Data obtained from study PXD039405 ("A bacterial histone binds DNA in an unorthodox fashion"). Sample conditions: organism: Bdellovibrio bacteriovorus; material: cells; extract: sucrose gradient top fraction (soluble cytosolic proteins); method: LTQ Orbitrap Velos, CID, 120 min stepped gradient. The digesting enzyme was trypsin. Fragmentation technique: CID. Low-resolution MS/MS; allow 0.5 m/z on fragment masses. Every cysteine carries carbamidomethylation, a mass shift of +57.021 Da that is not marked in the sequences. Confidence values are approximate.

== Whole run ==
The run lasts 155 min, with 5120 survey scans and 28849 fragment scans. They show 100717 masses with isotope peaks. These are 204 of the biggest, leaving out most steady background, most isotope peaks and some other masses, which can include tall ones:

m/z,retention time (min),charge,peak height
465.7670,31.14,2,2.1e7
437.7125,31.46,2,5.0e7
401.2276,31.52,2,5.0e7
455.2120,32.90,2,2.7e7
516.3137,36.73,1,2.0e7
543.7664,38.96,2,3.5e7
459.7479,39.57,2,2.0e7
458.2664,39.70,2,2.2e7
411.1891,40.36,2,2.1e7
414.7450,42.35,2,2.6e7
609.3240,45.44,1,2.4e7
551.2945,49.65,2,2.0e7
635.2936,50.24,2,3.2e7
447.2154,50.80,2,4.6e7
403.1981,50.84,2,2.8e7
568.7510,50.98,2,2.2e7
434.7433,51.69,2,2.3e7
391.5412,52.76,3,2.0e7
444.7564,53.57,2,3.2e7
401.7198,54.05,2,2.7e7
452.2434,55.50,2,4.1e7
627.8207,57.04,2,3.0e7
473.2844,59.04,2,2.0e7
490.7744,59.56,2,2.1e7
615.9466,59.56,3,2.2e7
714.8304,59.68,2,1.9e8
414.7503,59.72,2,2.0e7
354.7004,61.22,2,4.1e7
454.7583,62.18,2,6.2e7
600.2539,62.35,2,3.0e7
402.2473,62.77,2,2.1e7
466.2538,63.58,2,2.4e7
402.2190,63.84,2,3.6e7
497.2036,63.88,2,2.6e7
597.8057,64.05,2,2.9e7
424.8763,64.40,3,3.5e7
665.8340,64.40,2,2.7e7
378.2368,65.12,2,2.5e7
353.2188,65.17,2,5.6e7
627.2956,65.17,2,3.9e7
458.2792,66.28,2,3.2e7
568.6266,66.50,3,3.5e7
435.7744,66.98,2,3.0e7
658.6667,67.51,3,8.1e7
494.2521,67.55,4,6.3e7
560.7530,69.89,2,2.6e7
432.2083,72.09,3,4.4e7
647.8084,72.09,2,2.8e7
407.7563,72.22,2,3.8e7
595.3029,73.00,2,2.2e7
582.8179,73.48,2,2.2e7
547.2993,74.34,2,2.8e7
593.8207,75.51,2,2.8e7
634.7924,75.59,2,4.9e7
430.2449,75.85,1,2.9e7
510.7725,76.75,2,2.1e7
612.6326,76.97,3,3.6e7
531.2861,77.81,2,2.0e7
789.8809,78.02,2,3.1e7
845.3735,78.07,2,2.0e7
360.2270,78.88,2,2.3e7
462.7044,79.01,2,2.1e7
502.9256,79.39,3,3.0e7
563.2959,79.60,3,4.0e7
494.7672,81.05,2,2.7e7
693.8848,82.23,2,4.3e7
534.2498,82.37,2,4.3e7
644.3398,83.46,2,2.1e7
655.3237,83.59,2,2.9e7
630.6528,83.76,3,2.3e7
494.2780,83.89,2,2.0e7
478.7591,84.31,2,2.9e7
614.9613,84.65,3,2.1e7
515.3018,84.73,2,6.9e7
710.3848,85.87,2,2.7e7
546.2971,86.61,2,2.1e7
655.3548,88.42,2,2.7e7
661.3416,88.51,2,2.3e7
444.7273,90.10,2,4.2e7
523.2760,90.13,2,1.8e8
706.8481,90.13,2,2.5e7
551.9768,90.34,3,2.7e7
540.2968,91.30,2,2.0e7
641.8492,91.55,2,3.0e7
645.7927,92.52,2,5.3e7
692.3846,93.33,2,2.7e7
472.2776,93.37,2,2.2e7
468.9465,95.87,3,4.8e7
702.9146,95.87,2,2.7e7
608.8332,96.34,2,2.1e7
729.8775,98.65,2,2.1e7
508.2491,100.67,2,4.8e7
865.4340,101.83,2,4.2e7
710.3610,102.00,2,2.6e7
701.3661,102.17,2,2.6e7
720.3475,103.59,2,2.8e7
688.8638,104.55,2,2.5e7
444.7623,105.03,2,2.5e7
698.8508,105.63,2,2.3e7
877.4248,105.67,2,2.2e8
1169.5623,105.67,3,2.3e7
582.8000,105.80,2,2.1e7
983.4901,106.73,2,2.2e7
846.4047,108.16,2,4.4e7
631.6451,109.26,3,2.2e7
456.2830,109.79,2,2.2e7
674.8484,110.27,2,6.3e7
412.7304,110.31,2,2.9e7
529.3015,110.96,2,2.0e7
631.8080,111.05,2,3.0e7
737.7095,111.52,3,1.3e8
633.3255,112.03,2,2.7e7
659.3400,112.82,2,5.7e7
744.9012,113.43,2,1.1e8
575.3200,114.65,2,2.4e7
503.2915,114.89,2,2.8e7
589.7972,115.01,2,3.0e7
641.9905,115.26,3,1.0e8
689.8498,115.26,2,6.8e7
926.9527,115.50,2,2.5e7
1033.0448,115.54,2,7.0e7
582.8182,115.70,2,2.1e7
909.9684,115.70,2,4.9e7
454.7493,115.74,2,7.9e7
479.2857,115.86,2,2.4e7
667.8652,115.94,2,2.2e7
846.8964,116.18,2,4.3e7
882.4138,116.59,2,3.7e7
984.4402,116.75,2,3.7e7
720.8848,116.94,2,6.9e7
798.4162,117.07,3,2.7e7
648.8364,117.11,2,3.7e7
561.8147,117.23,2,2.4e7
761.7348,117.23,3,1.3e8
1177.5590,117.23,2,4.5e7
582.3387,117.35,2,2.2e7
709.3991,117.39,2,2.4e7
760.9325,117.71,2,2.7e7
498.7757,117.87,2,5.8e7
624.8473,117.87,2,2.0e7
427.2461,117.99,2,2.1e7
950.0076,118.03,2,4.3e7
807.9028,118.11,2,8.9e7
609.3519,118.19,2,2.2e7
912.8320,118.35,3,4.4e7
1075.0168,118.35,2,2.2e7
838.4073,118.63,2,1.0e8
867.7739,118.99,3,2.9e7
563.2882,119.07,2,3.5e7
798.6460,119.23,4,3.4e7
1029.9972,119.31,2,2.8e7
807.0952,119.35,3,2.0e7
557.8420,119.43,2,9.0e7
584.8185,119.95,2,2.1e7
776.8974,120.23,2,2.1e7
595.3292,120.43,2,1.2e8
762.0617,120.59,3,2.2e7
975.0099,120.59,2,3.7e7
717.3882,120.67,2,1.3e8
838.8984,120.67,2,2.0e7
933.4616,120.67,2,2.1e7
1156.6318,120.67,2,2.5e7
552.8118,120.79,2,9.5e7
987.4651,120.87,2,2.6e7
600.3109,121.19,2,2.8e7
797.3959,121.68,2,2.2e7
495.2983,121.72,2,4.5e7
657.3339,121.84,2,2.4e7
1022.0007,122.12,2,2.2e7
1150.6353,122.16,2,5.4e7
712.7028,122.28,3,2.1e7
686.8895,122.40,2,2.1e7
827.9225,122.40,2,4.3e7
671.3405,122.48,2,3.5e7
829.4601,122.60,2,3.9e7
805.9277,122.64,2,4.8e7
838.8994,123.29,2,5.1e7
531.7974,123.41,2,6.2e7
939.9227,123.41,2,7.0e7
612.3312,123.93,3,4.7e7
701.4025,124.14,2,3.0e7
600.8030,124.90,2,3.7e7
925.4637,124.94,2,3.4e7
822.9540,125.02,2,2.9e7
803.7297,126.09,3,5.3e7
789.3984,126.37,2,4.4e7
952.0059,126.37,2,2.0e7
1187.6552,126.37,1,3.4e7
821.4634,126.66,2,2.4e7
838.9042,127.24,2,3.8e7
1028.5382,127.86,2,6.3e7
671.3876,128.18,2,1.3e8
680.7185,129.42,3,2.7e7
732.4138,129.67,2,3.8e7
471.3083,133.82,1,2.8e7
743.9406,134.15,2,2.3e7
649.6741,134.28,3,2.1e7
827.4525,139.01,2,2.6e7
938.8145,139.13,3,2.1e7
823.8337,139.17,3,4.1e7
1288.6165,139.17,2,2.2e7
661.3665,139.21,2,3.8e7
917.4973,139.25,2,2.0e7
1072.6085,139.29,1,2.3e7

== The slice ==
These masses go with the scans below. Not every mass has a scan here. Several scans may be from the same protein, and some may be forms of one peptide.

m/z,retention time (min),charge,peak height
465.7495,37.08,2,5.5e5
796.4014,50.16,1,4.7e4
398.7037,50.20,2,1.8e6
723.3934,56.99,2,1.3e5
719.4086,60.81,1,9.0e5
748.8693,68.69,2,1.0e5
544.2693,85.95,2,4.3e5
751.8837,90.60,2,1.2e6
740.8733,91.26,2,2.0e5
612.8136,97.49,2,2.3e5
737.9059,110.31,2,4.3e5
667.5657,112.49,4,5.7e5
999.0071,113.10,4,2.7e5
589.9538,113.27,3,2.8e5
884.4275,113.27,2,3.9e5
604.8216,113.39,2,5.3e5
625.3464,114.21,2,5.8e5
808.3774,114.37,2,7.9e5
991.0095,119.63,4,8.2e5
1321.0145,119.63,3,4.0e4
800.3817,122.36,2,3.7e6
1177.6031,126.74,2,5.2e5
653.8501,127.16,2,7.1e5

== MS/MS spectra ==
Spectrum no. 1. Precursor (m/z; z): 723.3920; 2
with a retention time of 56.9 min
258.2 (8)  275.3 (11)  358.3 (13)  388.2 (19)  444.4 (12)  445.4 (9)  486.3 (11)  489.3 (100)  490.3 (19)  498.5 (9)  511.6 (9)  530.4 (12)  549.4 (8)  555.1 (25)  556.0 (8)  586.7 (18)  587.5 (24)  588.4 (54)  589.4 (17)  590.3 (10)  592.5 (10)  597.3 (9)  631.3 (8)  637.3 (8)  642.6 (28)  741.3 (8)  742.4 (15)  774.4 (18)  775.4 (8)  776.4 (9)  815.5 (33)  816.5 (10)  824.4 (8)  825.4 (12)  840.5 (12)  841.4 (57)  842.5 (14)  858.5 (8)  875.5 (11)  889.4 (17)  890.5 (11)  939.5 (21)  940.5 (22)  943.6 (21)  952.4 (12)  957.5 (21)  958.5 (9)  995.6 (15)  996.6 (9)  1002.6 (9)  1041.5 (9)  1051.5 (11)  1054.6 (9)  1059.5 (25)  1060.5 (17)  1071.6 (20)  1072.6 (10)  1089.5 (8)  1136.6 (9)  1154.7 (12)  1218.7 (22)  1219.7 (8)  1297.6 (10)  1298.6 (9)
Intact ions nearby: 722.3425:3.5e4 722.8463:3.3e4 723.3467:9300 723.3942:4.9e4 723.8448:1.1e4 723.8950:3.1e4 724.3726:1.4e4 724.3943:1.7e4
ID: QVM[Oxidation]QQQVVTLQK (secure)
Fragment ions:
ion	m/z
y2-NH3	258.2
y2	275.3
b3-NH3	358.3
y3	388.2
b4-NH3	486.3
y4	489.3
y4 M+1	490.3
y5	588.4
y5 M+1	589.4
b5	631.3
b6-H2O	741.3
b6-NH3	742.4
y7	815.5
y7 M+1	816.5
b7-NH3	841.4
b7-NH3 M+1	842.5
b7	858.5
b8-H2O	939.5
b8-NH3	940.5
y8	943.6
b8	957.5
b8 M+1	958.5
b9-NH3	1041.5
y9-NH3	1054.6
y9	1071.6
y9 M+1	1072.6
b10-NH3	1154.7
y10	1218.7
y10 M+1	1219.7

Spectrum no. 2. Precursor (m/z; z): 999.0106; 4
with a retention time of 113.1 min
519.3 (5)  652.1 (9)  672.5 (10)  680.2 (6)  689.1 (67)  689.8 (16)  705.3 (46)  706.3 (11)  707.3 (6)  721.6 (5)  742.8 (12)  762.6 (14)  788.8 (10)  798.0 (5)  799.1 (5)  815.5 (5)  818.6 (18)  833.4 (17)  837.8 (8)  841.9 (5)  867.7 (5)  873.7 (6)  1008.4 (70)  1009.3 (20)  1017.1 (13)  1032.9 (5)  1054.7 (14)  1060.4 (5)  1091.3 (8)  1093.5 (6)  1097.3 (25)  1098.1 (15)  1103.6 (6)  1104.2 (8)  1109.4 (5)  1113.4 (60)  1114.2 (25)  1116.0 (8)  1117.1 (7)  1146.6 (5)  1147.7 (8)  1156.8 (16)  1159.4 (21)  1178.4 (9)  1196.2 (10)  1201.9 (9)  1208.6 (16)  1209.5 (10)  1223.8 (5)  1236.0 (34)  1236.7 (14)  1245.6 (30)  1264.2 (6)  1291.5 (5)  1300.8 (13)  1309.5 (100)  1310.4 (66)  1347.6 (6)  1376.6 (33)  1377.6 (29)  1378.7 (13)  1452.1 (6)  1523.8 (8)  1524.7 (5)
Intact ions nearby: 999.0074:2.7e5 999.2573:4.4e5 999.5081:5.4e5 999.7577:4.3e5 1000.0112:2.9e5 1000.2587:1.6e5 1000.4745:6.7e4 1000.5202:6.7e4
ID: NLLAKPELGPIRPGSETLGAPISSAM[Oxidation]PADM[Oxidation]LQGEEEGGK (probable)
Fragment ions:
ion	m/z
y5	519.3
b12^2+	652.1
b20^3+	672.5
y13^2+	689.1
y7	705.3
y7 M+1	706.3
y14^2+	762.6
y15^2+	798.0
y8-H2O	815.5
y8	833.4
b20^2+	1008.4
y10	1093.5
b22-H2O^2+	1104.2
b22^2+	1113.4
b33^3+	1116.0
b11	1146.6
b23-H2O^2+	1147.7
b23^2+	1156.8
b35^3+	1201.9
y11	1208.6
y11 M+1	1209.5
b25^2+	1236.0
b26^2+	1309.5
y13	1376.6
y13 M+1	1377.6
y14	1523.8
y14 M+1	1524.7

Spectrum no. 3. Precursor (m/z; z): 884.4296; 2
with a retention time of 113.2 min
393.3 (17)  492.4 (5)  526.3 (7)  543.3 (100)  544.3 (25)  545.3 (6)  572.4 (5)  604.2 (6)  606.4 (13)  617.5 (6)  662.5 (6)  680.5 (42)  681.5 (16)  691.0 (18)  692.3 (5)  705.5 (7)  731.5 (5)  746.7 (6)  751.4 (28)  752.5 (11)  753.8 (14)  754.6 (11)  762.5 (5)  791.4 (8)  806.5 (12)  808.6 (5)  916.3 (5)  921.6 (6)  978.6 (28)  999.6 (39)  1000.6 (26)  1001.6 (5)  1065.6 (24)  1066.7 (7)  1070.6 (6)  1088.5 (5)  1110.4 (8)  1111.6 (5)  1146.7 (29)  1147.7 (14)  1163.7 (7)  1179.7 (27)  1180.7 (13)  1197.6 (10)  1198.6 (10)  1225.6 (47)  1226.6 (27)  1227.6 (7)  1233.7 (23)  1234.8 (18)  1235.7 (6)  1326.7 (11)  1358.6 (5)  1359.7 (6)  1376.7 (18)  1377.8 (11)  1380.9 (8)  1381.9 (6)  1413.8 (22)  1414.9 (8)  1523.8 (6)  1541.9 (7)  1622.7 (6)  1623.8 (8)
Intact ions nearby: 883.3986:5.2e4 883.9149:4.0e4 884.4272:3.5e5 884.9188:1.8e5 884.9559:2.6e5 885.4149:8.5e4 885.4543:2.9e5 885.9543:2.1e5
ID: DSGQFSFFTAHPGITR (secure)
Fragment ions:
ion	m/z
y5-NH3	526.3
y5	543.3
y5 M+1	544.3
y11^2+	617.5
y6-H2O	662.5
y6	680.5
y6 M+1	681.5
y12^2+	691.0
y7	751.4
y7 M+1	752.5
b8	916.3
y9	999.6
y9 M+1	1000.6
b10-H2O	1070.6
b10	1088.5
y10	1146.7
y10 M+1	1147.7
a11	1197.6
b11	1225.6
b11 M+1	1226.6
y11	1233.7
y11 M+1	1234.8
y12	1380.9
y12 M+1	1381.9

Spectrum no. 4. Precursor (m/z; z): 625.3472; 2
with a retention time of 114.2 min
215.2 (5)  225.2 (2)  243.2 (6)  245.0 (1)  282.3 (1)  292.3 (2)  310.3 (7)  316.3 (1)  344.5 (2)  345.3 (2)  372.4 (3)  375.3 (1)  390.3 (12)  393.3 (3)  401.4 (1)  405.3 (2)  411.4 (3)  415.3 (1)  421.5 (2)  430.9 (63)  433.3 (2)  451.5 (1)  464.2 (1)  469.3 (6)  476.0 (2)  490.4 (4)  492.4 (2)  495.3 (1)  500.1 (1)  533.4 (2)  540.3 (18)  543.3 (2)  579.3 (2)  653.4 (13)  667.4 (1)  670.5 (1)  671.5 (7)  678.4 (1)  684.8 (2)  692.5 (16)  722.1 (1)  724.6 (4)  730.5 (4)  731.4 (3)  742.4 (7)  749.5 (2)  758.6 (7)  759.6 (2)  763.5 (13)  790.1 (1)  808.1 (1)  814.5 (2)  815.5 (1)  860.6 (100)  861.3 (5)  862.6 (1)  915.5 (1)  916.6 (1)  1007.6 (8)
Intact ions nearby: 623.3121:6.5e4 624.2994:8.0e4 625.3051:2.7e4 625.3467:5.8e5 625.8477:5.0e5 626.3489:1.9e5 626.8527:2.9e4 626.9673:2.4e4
ID: ELFPAIAPTYK (secure)
Fragment ions:
ion	m/z
a2	215.2
b2	243.2
y2	310.3
b3-H2O	372.4
b3	390.3
y3-H2O	393.3
y3	411.4
y8^2+	430.9
b4-H2O	469.3
y4-H2O	490.4
b5-H2O	540.3
y5	579.3
b6-H2O	653.4
b6	671.5
y6	692.5
b7-H2O	724.6
b7	742.4
y7	763.5
y8	860.6
y9	1007.6

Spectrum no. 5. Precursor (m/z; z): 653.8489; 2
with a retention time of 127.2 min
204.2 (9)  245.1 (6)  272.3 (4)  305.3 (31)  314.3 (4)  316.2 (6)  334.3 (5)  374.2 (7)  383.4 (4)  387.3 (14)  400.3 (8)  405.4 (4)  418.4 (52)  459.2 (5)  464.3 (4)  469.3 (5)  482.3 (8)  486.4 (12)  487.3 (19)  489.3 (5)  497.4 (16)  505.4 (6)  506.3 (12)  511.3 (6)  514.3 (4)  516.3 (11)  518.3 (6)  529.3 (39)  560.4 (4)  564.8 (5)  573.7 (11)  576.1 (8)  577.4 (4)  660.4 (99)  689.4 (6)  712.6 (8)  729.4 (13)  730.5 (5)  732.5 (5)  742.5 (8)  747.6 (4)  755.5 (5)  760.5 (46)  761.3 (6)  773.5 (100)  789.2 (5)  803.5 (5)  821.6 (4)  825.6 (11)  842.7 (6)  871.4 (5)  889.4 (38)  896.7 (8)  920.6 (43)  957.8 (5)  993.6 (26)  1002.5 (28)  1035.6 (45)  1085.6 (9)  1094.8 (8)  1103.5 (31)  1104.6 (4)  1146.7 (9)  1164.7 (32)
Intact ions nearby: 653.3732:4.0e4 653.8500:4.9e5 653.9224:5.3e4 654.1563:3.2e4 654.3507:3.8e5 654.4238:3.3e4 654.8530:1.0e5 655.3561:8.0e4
ID: AAEDFLLELTGK (secure)
Fragment ions:
ion	m/z
y2	204.2
b3	272.3
y3	305.3
b4	387.3
y4-H2O	400.3
y4	418.4
a5	506.3
b5-H2O	516.3
y9^2+	518.3
y5-H2O	529.3
y6	660.4
a7	732.5
b7-H2O	742.5
y7-H2O	755.5
b7	760.5
b7 M+1	761.3
y7	773.5
b8-H2O	871.4
b8	889.4
y8	920.6
b9	1002.5
y9	1035.6
b10-H2O	1085.6
b10	1103.5
b10 M+1	1104.6
y10-H2O	1146.7
y10	1164.7

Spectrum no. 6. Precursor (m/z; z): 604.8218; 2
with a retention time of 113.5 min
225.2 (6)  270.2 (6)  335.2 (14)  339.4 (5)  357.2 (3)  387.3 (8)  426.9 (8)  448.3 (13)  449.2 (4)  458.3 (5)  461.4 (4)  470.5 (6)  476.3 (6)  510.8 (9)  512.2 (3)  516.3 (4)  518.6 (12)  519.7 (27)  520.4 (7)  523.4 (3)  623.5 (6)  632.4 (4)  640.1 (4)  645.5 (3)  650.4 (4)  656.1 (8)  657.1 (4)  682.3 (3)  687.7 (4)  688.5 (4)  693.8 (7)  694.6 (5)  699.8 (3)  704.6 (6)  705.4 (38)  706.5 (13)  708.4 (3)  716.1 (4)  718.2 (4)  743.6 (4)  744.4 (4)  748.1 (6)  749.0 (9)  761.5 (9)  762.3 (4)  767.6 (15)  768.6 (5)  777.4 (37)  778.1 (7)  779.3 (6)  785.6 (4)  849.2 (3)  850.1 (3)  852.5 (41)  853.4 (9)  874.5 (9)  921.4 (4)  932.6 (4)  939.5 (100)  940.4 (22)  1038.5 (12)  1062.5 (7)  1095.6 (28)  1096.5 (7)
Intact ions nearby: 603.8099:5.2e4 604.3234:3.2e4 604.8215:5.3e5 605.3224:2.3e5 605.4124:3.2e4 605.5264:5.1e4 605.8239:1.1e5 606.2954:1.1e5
ID: IGVSFQELGMK (secure)
Fragment ions:
ion	m/z
b3	270.2
y3	335.2
b4	357.2
y7^2+	426.9
y4	448.3
y4 M+1	449.2
a5	476.3
y9-H2O^2+	510.8
y9^2+	519.7
b6	632.4
y6	705.4
y6 M+1	706.5
b7-NH3	744.4
b7	761.5
y7	852.5
y7 M+1	853.4
b8	874.5
y8-H2O	921.4
y8	939.5
y8 M+1	940.4
y9	1038.5
b10	1062.5
y10	1095.6
y10 M+1	1096.5

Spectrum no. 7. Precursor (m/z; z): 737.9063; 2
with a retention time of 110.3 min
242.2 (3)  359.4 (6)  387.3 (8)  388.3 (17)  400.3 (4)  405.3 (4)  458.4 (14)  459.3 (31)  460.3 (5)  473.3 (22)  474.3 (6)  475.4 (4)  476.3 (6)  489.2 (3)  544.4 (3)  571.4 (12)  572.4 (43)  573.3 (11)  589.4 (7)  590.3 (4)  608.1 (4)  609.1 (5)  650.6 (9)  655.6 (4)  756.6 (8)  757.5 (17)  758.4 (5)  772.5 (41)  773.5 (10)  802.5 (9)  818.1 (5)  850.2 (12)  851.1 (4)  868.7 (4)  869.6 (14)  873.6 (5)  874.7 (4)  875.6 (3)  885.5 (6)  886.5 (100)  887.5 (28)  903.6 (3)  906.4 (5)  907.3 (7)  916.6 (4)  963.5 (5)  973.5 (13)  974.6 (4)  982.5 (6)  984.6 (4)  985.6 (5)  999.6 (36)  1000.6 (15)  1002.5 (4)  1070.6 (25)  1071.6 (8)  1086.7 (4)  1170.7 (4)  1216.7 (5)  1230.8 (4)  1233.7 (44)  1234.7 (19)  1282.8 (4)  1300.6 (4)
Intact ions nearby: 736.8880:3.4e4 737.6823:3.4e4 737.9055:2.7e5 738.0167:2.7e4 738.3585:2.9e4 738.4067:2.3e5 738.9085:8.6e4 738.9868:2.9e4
ID: QIYALNAEVNALR (secure)
Fragment ions:
ion	m/z
b2	242.2
y3	359.4
b3-H2O	387.3
b3-NH3	388.3
b3	405.3
b4-H2O	458.4
b4-NH3	459.3
b4-NH3 M+1	460.3
y4	473.3
y4 M+1	474.3
b4	476.3
b5-H2O	571.4
y5	572.4
y5 M+1	573.3
b5	589.4
b7-H2O	756.6
b7-NH3	757.5
b7-NH3 M+1	758.4
y7	772.5
y7 M+1	773.5
b8-H2O	885.5
y8	886.5
y8 M+1	887.5
b8	903.6
y9-NH3	982.5
b9-H2O	984.6
b9-NH3	985.6
y9	999.6
y9 M+1	1000.6
b9	1002.5
y10	1070.6
y10 M+1	1071.6
b11-NH3	1170.7
y11-NH3	1216.7
y11	1233.7
y11 M+1	1234.7
b12-H2O	1282.8
b12	1300.6

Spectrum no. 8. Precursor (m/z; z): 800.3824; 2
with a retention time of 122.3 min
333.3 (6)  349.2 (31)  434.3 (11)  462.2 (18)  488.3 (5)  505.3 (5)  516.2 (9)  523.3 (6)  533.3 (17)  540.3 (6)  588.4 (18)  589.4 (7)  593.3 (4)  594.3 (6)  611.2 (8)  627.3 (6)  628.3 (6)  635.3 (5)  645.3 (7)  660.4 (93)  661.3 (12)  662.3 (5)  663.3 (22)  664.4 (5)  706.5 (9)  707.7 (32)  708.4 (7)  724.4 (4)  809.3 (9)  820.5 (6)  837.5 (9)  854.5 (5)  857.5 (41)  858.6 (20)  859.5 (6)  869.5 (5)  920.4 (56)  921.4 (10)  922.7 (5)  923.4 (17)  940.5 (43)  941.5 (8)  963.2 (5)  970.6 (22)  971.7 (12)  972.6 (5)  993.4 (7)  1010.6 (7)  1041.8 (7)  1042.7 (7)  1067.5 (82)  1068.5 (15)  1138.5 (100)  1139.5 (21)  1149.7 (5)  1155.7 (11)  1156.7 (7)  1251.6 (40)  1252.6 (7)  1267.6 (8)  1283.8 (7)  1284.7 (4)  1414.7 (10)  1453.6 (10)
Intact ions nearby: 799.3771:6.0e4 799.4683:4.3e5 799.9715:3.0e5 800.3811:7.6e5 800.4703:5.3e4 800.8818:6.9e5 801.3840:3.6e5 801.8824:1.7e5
ID: NAYIAFEMPETWK (secure)
Fragment ions:
ion	m/z
y2	333.3
b3	349.2
y3	434.3
b4	462.2
a5	505.3
b5-NH3	516.2
b5	533.3
y5	660.4
y5 M+1	661.3
b6-NH3	663.3
b6-NH3 M+1	664.4
y11^2+	707.7
b7	809.3
y7	920.4
y7 M+1	921.4
b8-NH3	923.4
b8	940.5
b8 M+1	941.5
y8	1067.5
y8 M+1	1068.5
y9	1138.5
y9 M+1	1139.5
y10	1251.6
y10 M+1	1252.6
b11	1267.6
y11	1414.7
b12	1453.6

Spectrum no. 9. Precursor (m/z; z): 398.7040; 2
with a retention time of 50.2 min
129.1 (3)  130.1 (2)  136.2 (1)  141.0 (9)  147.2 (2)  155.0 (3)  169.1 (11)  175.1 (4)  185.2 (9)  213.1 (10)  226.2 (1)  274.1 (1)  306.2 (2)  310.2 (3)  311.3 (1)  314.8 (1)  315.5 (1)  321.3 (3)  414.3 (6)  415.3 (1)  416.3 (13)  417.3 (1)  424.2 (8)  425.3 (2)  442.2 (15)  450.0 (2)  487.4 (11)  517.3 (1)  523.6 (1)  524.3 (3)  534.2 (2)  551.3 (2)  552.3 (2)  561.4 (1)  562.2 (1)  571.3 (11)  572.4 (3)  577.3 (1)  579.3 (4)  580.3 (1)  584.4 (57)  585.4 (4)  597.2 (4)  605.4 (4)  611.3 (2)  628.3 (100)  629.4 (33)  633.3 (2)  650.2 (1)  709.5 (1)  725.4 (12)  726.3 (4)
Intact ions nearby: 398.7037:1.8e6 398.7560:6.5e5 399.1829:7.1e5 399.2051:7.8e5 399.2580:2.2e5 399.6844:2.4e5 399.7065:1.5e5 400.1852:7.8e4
ID: APGFNYK (secure)
Fragment ions:
ion	m/z
y1-H2O	129.1
a2	141.0
b2	169.1
y2	310.2
y3	424.2
y3 M+1	425.3
b5	487.4
y4	571.3
y4 M+1	572.4
y5-NH3	611.3
y5	628.3
y5 M+1	629.4
y6	725.4
y6 M+1	726.3

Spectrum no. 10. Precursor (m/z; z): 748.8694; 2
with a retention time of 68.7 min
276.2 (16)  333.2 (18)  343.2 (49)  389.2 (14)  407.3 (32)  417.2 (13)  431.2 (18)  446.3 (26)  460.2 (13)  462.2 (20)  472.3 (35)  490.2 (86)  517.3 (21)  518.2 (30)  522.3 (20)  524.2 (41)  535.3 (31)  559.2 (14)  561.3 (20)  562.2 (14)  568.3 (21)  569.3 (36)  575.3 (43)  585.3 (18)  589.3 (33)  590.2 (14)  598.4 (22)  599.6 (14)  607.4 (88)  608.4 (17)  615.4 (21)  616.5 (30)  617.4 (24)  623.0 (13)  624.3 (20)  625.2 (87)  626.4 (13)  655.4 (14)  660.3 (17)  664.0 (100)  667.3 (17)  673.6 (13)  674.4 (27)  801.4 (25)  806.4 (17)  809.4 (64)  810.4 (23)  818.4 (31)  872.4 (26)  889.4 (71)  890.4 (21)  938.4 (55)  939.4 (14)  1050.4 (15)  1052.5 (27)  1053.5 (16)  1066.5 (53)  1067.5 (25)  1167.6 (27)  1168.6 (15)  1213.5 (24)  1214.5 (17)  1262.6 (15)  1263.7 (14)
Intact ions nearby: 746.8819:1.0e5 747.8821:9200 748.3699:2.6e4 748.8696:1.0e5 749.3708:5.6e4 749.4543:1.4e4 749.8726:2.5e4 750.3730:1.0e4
ID: VAIM[Oxidation]QEALTTM[Oxidation]EK (secure)
Fragment ions:
ion	m/z
y2	276.2
b4	431.2
y4	524.2
b5	559.2
y10^2+	607.4
y5	625.2
y5 M+1	626.4
a6	660.3
y11^2+	664.0
y7	809.4
y7 M+1	810.4
b8	872.4
y8	938.4
y8 M+1	939.4
y9	1066.5
y9 M+1	1067.5
y10	1213.5
y10 M+1	1214.5

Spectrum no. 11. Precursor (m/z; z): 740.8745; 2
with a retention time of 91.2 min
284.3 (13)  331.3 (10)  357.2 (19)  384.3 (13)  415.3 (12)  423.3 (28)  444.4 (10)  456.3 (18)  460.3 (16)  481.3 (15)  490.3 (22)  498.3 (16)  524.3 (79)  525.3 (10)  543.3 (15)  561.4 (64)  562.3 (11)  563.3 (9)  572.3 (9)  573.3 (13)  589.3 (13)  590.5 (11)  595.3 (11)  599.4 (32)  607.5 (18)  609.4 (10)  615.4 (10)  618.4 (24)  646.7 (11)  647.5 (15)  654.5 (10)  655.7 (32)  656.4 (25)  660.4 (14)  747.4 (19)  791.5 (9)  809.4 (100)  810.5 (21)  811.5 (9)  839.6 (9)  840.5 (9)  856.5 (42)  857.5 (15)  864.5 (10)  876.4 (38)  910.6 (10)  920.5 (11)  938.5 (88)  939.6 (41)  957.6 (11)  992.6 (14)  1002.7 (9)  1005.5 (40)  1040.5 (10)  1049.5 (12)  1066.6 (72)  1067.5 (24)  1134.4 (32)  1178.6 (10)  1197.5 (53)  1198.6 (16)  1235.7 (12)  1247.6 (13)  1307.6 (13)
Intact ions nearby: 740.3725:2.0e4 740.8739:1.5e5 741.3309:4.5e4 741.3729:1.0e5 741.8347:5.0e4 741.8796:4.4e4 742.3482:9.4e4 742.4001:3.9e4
Relative to scan 10, the neutral mass is about 15.99 Da lighter. Shared peaks include that scan's y4, y7, y8 and y9. Shifted by that mass, divided by the ion's charge: that scan's b4 to 415.3, b5 to 543.3, b8 to 856.5, y10 to 1197.5, y10^2+ to 599.4.
ID: VAIMQEALTTM[Oxidation]EK (secure)
Fragment ions:
ion	m/z
b3	284.3
b4	415.3
y3	423.3
y4	524.3
b5	543.3
y10^2+	599.4
y11^2+	655.7
y7	809.4
y7 M+1	810.5
b8-NH3	839.6
b8	856.5
b8 M+1	857.5
y8-H2O	920.5
y8	938.5
y8 M+1	939.6
b9	957.6
y9-NH3	1049.5
y9	1066.6
y9 M+1	1067.5
y10	1197.5
y10 M+1	1198.6

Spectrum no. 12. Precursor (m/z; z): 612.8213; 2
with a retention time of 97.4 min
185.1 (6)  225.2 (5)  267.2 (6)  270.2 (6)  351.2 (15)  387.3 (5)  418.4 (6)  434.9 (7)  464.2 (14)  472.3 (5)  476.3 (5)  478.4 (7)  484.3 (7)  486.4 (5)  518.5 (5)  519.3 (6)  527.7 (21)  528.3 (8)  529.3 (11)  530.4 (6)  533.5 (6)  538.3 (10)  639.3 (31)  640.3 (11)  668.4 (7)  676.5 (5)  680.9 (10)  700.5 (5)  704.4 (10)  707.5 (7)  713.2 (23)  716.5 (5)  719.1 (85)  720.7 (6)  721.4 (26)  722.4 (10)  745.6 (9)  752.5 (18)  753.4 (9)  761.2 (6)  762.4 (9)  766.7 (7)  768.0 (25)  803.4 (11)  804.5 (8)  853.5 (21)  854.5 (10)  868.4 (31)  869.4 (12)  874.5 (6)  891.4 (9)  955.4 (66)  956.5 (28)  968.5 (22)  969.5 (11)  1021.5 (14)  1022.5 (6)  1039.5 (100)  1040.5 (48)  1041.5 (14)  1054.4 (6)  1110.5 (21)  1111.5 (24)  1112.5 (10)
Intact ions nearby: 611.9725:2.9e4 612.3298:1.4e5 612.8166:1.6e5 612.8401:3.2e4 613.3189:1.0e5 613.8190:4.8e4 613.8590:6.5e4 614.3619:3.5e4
Relative to scan 6, this peptide measures about 16.00 Da heavier. The peaks in common include that scan's b3, b7 and b8. Moved by the same mass, divided by the ion's charge: that scan's y3 to 351.2, y4 to 464.2, y6 to 721.4, y7 to 868.4, y7^2+ to 434.9.
ID: IGVSFQELGM[Oxidation]K (secure)
Fragment ions:
ion	m/z
b3	270.2
y3	351.2
y7^2+	434.9
y4	464.2
a5	476.3
y8^2+	478.4
y9^2+	527.7
y6-NH3	704.4
y6	721.4
y6 M+1	722.4
b7	761.2
y7	868.4
y7 M+1	869.4
b8	874.5
y8	955.4
y8 M+1	956.5
y9	1054.4
y10	1111.5
y10 M+1	1112.5

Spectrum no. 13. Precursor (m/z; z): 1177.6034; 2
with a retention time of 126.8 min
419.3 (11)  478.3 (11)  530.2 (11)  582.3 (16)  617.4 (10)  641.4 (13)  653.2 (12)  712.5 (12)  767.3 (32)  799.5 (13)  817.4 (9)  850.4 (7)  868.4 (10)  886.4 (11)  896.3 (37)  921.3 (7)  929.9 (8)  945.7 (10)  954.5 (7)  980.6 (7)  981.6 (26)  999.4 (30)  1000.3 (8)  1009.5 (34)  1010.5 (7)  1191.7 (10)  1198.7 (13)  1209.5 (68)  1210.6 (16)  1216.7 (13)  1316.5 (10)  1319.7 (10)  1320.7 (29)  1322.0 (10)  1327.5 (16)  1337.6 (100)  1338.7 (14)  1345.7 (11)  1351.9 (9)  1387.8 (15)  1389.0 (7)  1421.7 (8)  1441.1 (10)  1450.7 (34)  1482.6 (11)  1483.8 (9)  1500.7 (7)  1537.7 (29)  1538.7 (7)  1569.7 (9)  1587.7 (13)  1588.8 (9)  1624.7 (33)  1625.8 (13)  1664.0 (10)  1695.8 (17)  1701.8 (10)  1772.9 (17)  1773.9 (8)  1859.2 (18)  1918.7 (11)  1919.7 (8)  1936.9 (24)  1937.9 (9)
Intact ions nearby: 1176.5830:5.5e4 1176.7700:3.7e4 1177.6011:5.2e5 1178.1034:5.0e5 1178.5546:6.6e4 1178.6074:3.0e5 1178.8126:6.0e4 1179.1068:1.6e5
ID: SIPVVYASSIQAELENAYGQSK (secure)
Fragment ions:
ion	m/z
y4	419.3
b5-H2O	478.3
y5	582.3
b6-H2O	641.4
y6	653.2
y7	767.3
b8-H2O	799.5
b8	817.4
b9-H2O	886.4
y8	896.3
y17^2+	929.9
y9	1009.5
y9 M+1	1010.5
b12-H2O	1198.7
y11	1209.5
y11 M+1	1210.6
b12	1216.7
y12-H2O	1319.7
y12-NH3	1320.7
y12	1337.6
y12 M+1	1338.7
b13	1345.7
y13	1450.7
y14	1537.7
y14 M+1	1538.7
b15-H2O	1569.7
b15	1587.7
b15 M+1	1588.8
y15	1624.7
y15 M+1	1625.8
y16	1695.8
b16	1701.8
b17	1772.9
b17 M+1	1773.9

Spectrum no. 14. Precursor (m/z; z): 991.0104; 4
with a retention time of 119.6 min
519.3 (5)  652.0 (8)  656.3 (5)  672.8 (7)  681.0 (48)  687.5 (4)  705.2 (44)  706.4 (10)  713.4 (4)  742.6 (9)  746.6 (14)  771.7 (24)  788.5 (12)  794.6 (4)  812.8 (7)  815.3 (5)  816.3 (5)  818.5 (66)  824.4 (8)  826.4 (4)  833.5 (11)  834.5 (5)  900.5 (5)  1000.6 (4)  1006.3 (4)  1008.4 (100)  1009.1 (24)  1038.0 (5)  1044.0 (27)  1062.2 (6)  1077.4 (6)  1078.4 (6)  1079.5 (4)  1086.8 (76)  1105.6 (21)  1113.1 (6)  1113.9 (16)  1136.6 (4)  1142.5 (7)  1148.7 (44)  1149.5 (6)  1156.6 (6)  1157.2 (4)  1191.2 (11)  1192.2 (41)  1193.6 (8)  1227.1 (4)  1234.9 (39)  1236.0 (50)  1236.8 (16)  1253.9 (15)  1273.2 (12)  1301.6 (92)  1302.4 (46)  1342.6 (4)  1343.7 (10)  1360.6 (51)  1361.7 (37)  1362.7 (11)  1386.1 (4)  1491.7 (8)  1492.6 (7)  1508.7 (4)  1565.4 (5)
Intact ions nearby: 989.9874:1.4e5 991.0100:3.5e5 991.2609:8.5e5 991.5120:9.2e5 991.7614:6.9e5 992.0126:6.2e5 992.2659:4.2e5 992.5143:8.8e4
Against scan 2, the neutral mass is about 32.00 Da lighter. Shared peaks include that scan's b12^2+, b20^2+, b22^2+, b23^2+, b25^2+, y5, y7 and y8. Moved by the same mass, divided by the ion's charge: that scan's y14 to 1491.7, y14^2+ to 746.6.
ID: NLLAKPELGPIRPGSETLGAPISSAMPADMLQGEEEGGK (probable)
Fragment ions:
ion	m/z
y5	519.3
b12^2+	652.0
y13^2+	681.0
y7	705.2
y7 M+1	706.4
b22^3+	742.6
y14^2+	746.6
b23^3+	771.7
y8-H2O	815.3
y8	833.5
y8 M+1	834.5
b20^2+	1008.4
y21^2+	1038.0
y10	1077.4
b22^2+	1113.1
b23^2+	1156.6
b24-H2O^2+ or b35^3+	1191.2
y11	1192.2
b25^2+	1236.0
b26^2+	1301.6
y13-H2O	1342.6
y13	1360.6
y13 M+1	1361.7
y14	1491.7
y14 M+1	1492.6

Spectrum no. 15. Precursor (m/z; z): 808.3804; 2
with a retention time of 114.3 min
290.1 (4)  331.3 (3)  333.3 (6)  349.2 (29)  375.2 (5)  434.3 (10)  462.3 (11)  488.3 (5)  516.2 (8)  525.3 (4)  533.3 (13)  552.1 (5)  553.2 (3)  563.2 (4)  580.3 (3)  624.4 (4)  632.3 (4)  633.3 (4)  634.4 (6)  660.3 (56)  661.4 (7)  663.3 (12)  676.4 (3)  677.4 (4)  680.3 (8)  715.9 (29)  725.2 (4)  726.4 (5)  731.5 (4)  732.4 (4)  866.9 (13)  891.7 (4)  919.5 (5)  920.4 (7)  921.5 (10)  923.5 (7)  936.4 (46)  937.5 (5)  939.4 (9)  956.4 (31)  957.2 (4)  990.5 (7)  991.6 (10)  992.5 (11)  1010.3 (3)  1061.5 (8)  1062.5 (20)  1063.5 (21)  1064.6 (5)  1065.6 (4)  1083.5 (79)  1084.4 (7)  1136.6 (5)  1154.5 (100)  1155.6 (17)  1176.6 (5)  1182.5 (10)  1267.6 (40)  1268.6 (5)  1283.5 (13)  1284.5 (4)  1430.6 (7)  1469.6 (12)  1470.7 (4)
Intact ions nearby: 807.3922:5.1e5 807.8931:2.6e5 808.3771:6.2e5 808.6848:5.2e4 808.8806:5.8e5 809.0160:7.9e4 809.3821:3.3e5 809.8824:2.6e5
Compared with scan 8, the neutral mass is about 16.00 Da heavier. The peaks in common include that scan's b3, b4, b5, y2, y3 and y5. Shifted by that mass: that scan's b8 to 956.4, b11 to 1283.5, b12 to 1469.6, y7 to 936.4, y8 to 1083.5.
ID: NAYIAFEM[Oxidation]PETWK (secure)
Fragment ions:
ion	m/z
b3-H2O	331.3
y2	333.3
b3	349.2
y3	434.3
b4	462.3
b5-NH3	516.2
b5	533.3
y4	563.2
y10^2+	634.4
y5	660.3
y5 M+1	661.4
b6-NH3	663.3
b6	680.3
y11^2+	715.9
y7	936.4
y7 M+1	937.5
b8-NH3	939.4
b8	956.4
b8 M+1	957.2
y8	1083.5
y8 M+1	1084.4
y9-H2O	1136.6
y9	1154.5
y9 M+1	1155.6
b10	1182.5
y10	1267.6
y10 M+1	1268.6
b11	1283.5
b11 M+1	1284.5
y11	1430.6
b12	1469.6
b12 M+1	1470.7

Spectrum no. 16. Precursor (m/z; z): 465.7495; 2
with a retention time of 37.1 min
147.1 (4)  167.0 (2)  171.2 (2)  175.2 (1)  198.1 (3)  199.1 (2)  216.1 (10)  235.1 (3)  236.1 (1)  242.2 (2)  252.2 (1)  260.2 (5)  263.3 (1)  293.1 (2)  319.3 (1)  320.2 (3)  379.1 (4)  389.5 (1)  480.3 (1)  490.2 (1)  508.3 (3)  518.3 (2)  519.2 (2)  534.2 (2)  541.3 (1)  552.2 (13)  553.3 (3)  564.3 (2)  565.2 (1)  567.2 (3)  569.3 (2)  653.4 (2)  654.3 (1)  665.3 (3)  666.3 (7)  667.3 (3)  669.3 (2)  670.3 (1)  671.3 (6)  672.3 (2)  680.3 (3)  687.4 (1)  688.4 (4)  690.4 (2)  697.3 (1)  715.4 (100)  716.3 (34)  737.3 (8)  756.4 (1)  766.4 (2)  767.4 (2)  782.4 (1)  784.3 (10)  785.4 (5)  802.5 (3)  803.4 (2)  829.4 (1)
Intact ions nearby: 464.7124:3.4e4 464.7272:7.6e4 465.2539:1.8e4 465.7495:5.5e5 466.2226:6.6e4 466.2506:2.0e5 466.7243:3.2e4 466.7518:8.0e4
ID: SKYEYIK (secure)
Fragment ions:
ion	m/z
y1	147.1
b2-H2O	198.1
b2	216.1
y2	260.2
b3	379.1
b4	508.3
y4	552.2
y4 M+1	553.3
b5	671.3
b5 M+1	672.3
y5	715.4
y5 M+1	716.3
b6-H2O	766.4
b6	784.3
b6 M+1	785.4

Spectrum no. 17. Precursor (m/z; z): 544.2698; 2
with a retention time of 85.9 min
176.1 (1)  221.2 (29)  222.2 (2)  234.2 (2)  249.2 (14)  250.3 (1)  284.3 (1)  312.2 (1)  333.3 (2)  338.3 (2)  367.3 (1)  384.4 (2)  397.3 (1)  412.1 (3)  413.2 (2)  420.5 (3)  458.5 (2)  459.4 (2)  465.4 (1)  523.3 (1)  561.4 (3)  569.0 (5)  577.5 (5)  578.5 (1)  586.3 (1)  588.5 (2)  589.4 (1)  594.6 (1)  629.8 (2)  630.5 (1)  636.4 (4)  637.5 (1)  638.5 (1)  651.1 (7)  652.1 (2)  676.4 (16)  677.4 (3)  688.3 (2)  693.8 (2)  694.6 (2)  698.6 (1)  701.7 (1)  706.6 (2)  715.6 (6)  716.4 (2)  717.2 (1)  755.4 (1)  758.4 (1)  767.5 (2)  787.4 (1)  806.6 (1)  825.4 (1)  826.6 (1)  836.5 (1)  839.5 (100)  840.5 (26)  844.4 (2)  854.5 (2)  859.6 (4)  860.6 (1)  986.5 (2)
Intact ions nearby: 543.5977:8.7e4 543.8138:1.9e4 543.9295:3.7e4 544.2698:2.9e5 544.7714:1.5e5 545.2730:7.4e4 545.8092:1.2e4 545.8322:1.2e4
ID: TFYDEVVSK (secure)
Fragment ions:
ion	m/z
a2	221.2
y2	234.2
b2	249.2
y3	333.3
b3	412.1
y7^2+	420.5
y5	561.4
y6	676.4
y6 M+1	677.4
y7	839.5
y7 M+1	840.5

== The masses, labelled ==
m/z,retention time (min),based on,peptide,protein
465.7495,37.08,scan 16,SKYEYIK,Uncharacterized conserved (Q6MNZ7)
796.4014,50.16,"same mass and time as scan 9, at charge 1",APGFNYK,Uncharacterized conserved (Q6MNZ7)
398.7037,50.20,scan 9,APGFNYK,Uncharacterized conserved (Q6MNZ7)
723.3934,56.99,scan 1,QVM[Oxidation]QQQVVTLQK,Uncharacterized protein (Q6MQ49)
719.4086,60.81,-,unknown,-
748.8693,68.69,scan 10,VAIM[Oxidation]QEALTTM[Oxidation]EK,Uncharacterized protein (Q6MQ49)
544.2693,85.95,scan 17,TFYDEVVSK,Uncharacterized protein (Q6MQ49)
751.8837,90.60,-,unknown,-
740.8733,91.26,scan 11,VAIMQEALTTM[Oxidation]EK,Uncharacterized protein (Q6MQ49)
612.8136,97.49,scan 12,IGVSFQELGM[Oxidation]K,Uncharacterized protein (Q6MQ49)
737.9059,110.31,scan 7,QIYALNAEVNALR,Uncharacterized protein (Q6MQ49)
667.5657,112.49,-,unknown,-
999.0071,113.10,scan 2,NLLAKPELGPIRPGSETLGAPISSAM[Oxidation]PADM[Oxidation]LQGEEEGGK,Uncharacterized protein (Q6MNZ3)
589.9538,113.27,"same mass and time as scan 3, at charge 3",DSGQFSFFTAHPGITR,capF
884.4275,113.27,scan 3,DSGQFSFFTAHPGITR,capF
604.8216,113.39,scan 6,IGVSFQELGMK,Uncharacterized protein (Q6MQ49)
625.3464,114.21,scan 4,ELFPAIAPTYK,capF
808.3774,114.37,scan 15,NAYIAFEM[Oxidation]PETWK,Uncharacterized protein (Q6MNZ3)
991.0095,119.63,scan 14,NLLAKPELGPIRPGSETLGAPISSAMPADMLQGEEEGGK,Uncharacterized protein (Q6MNZ3)
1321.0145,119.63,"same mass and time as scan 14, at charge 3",NLLAKPELGPIRPGSETLGAPISSAMPADMLQGEEEGGK,Uncharacterized protein (Q6MNZ3)
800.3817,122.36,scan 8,NAYIAFEMPETWK,Uncharacterized protein (Q6MNZ3)
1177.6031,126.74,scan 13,SIPVVYASSIQAELENAYGQSK,capF
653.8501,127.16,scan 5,AAEDFLLELTGK,capF

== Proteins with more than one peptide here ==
- Scans 1, 6, 7, 10, 11, 12 and 17: 5 peptides of Uncharacterized protein (Bd0635, Q6MQ49). These scans cover residues 31-42, 97-122, 181-191 and 196-204 of its 223 residues.
- Scans 2, 8, 14 and 15: 2 peptides of Uncharacterized protein (Bd1079, Q6MNZ3). These scans cover residues 25-37 and 171-209 of its 239 residues.
- Scans 3, 4, 5 and 13: 4 peptides of Capsular polysaccharide synthesis enzyme Cap5F (capF, Q6MME1). These scans cover residues 86-107, 109-120, 189-199 and 267-282 of its 366 residues.
- Scans 9 and 16: 2 peptides of Uncharacterized conserved (Bd1075, Q6MNZ7). These scans cover residues 231-237 and 248-254 of its 332 residues.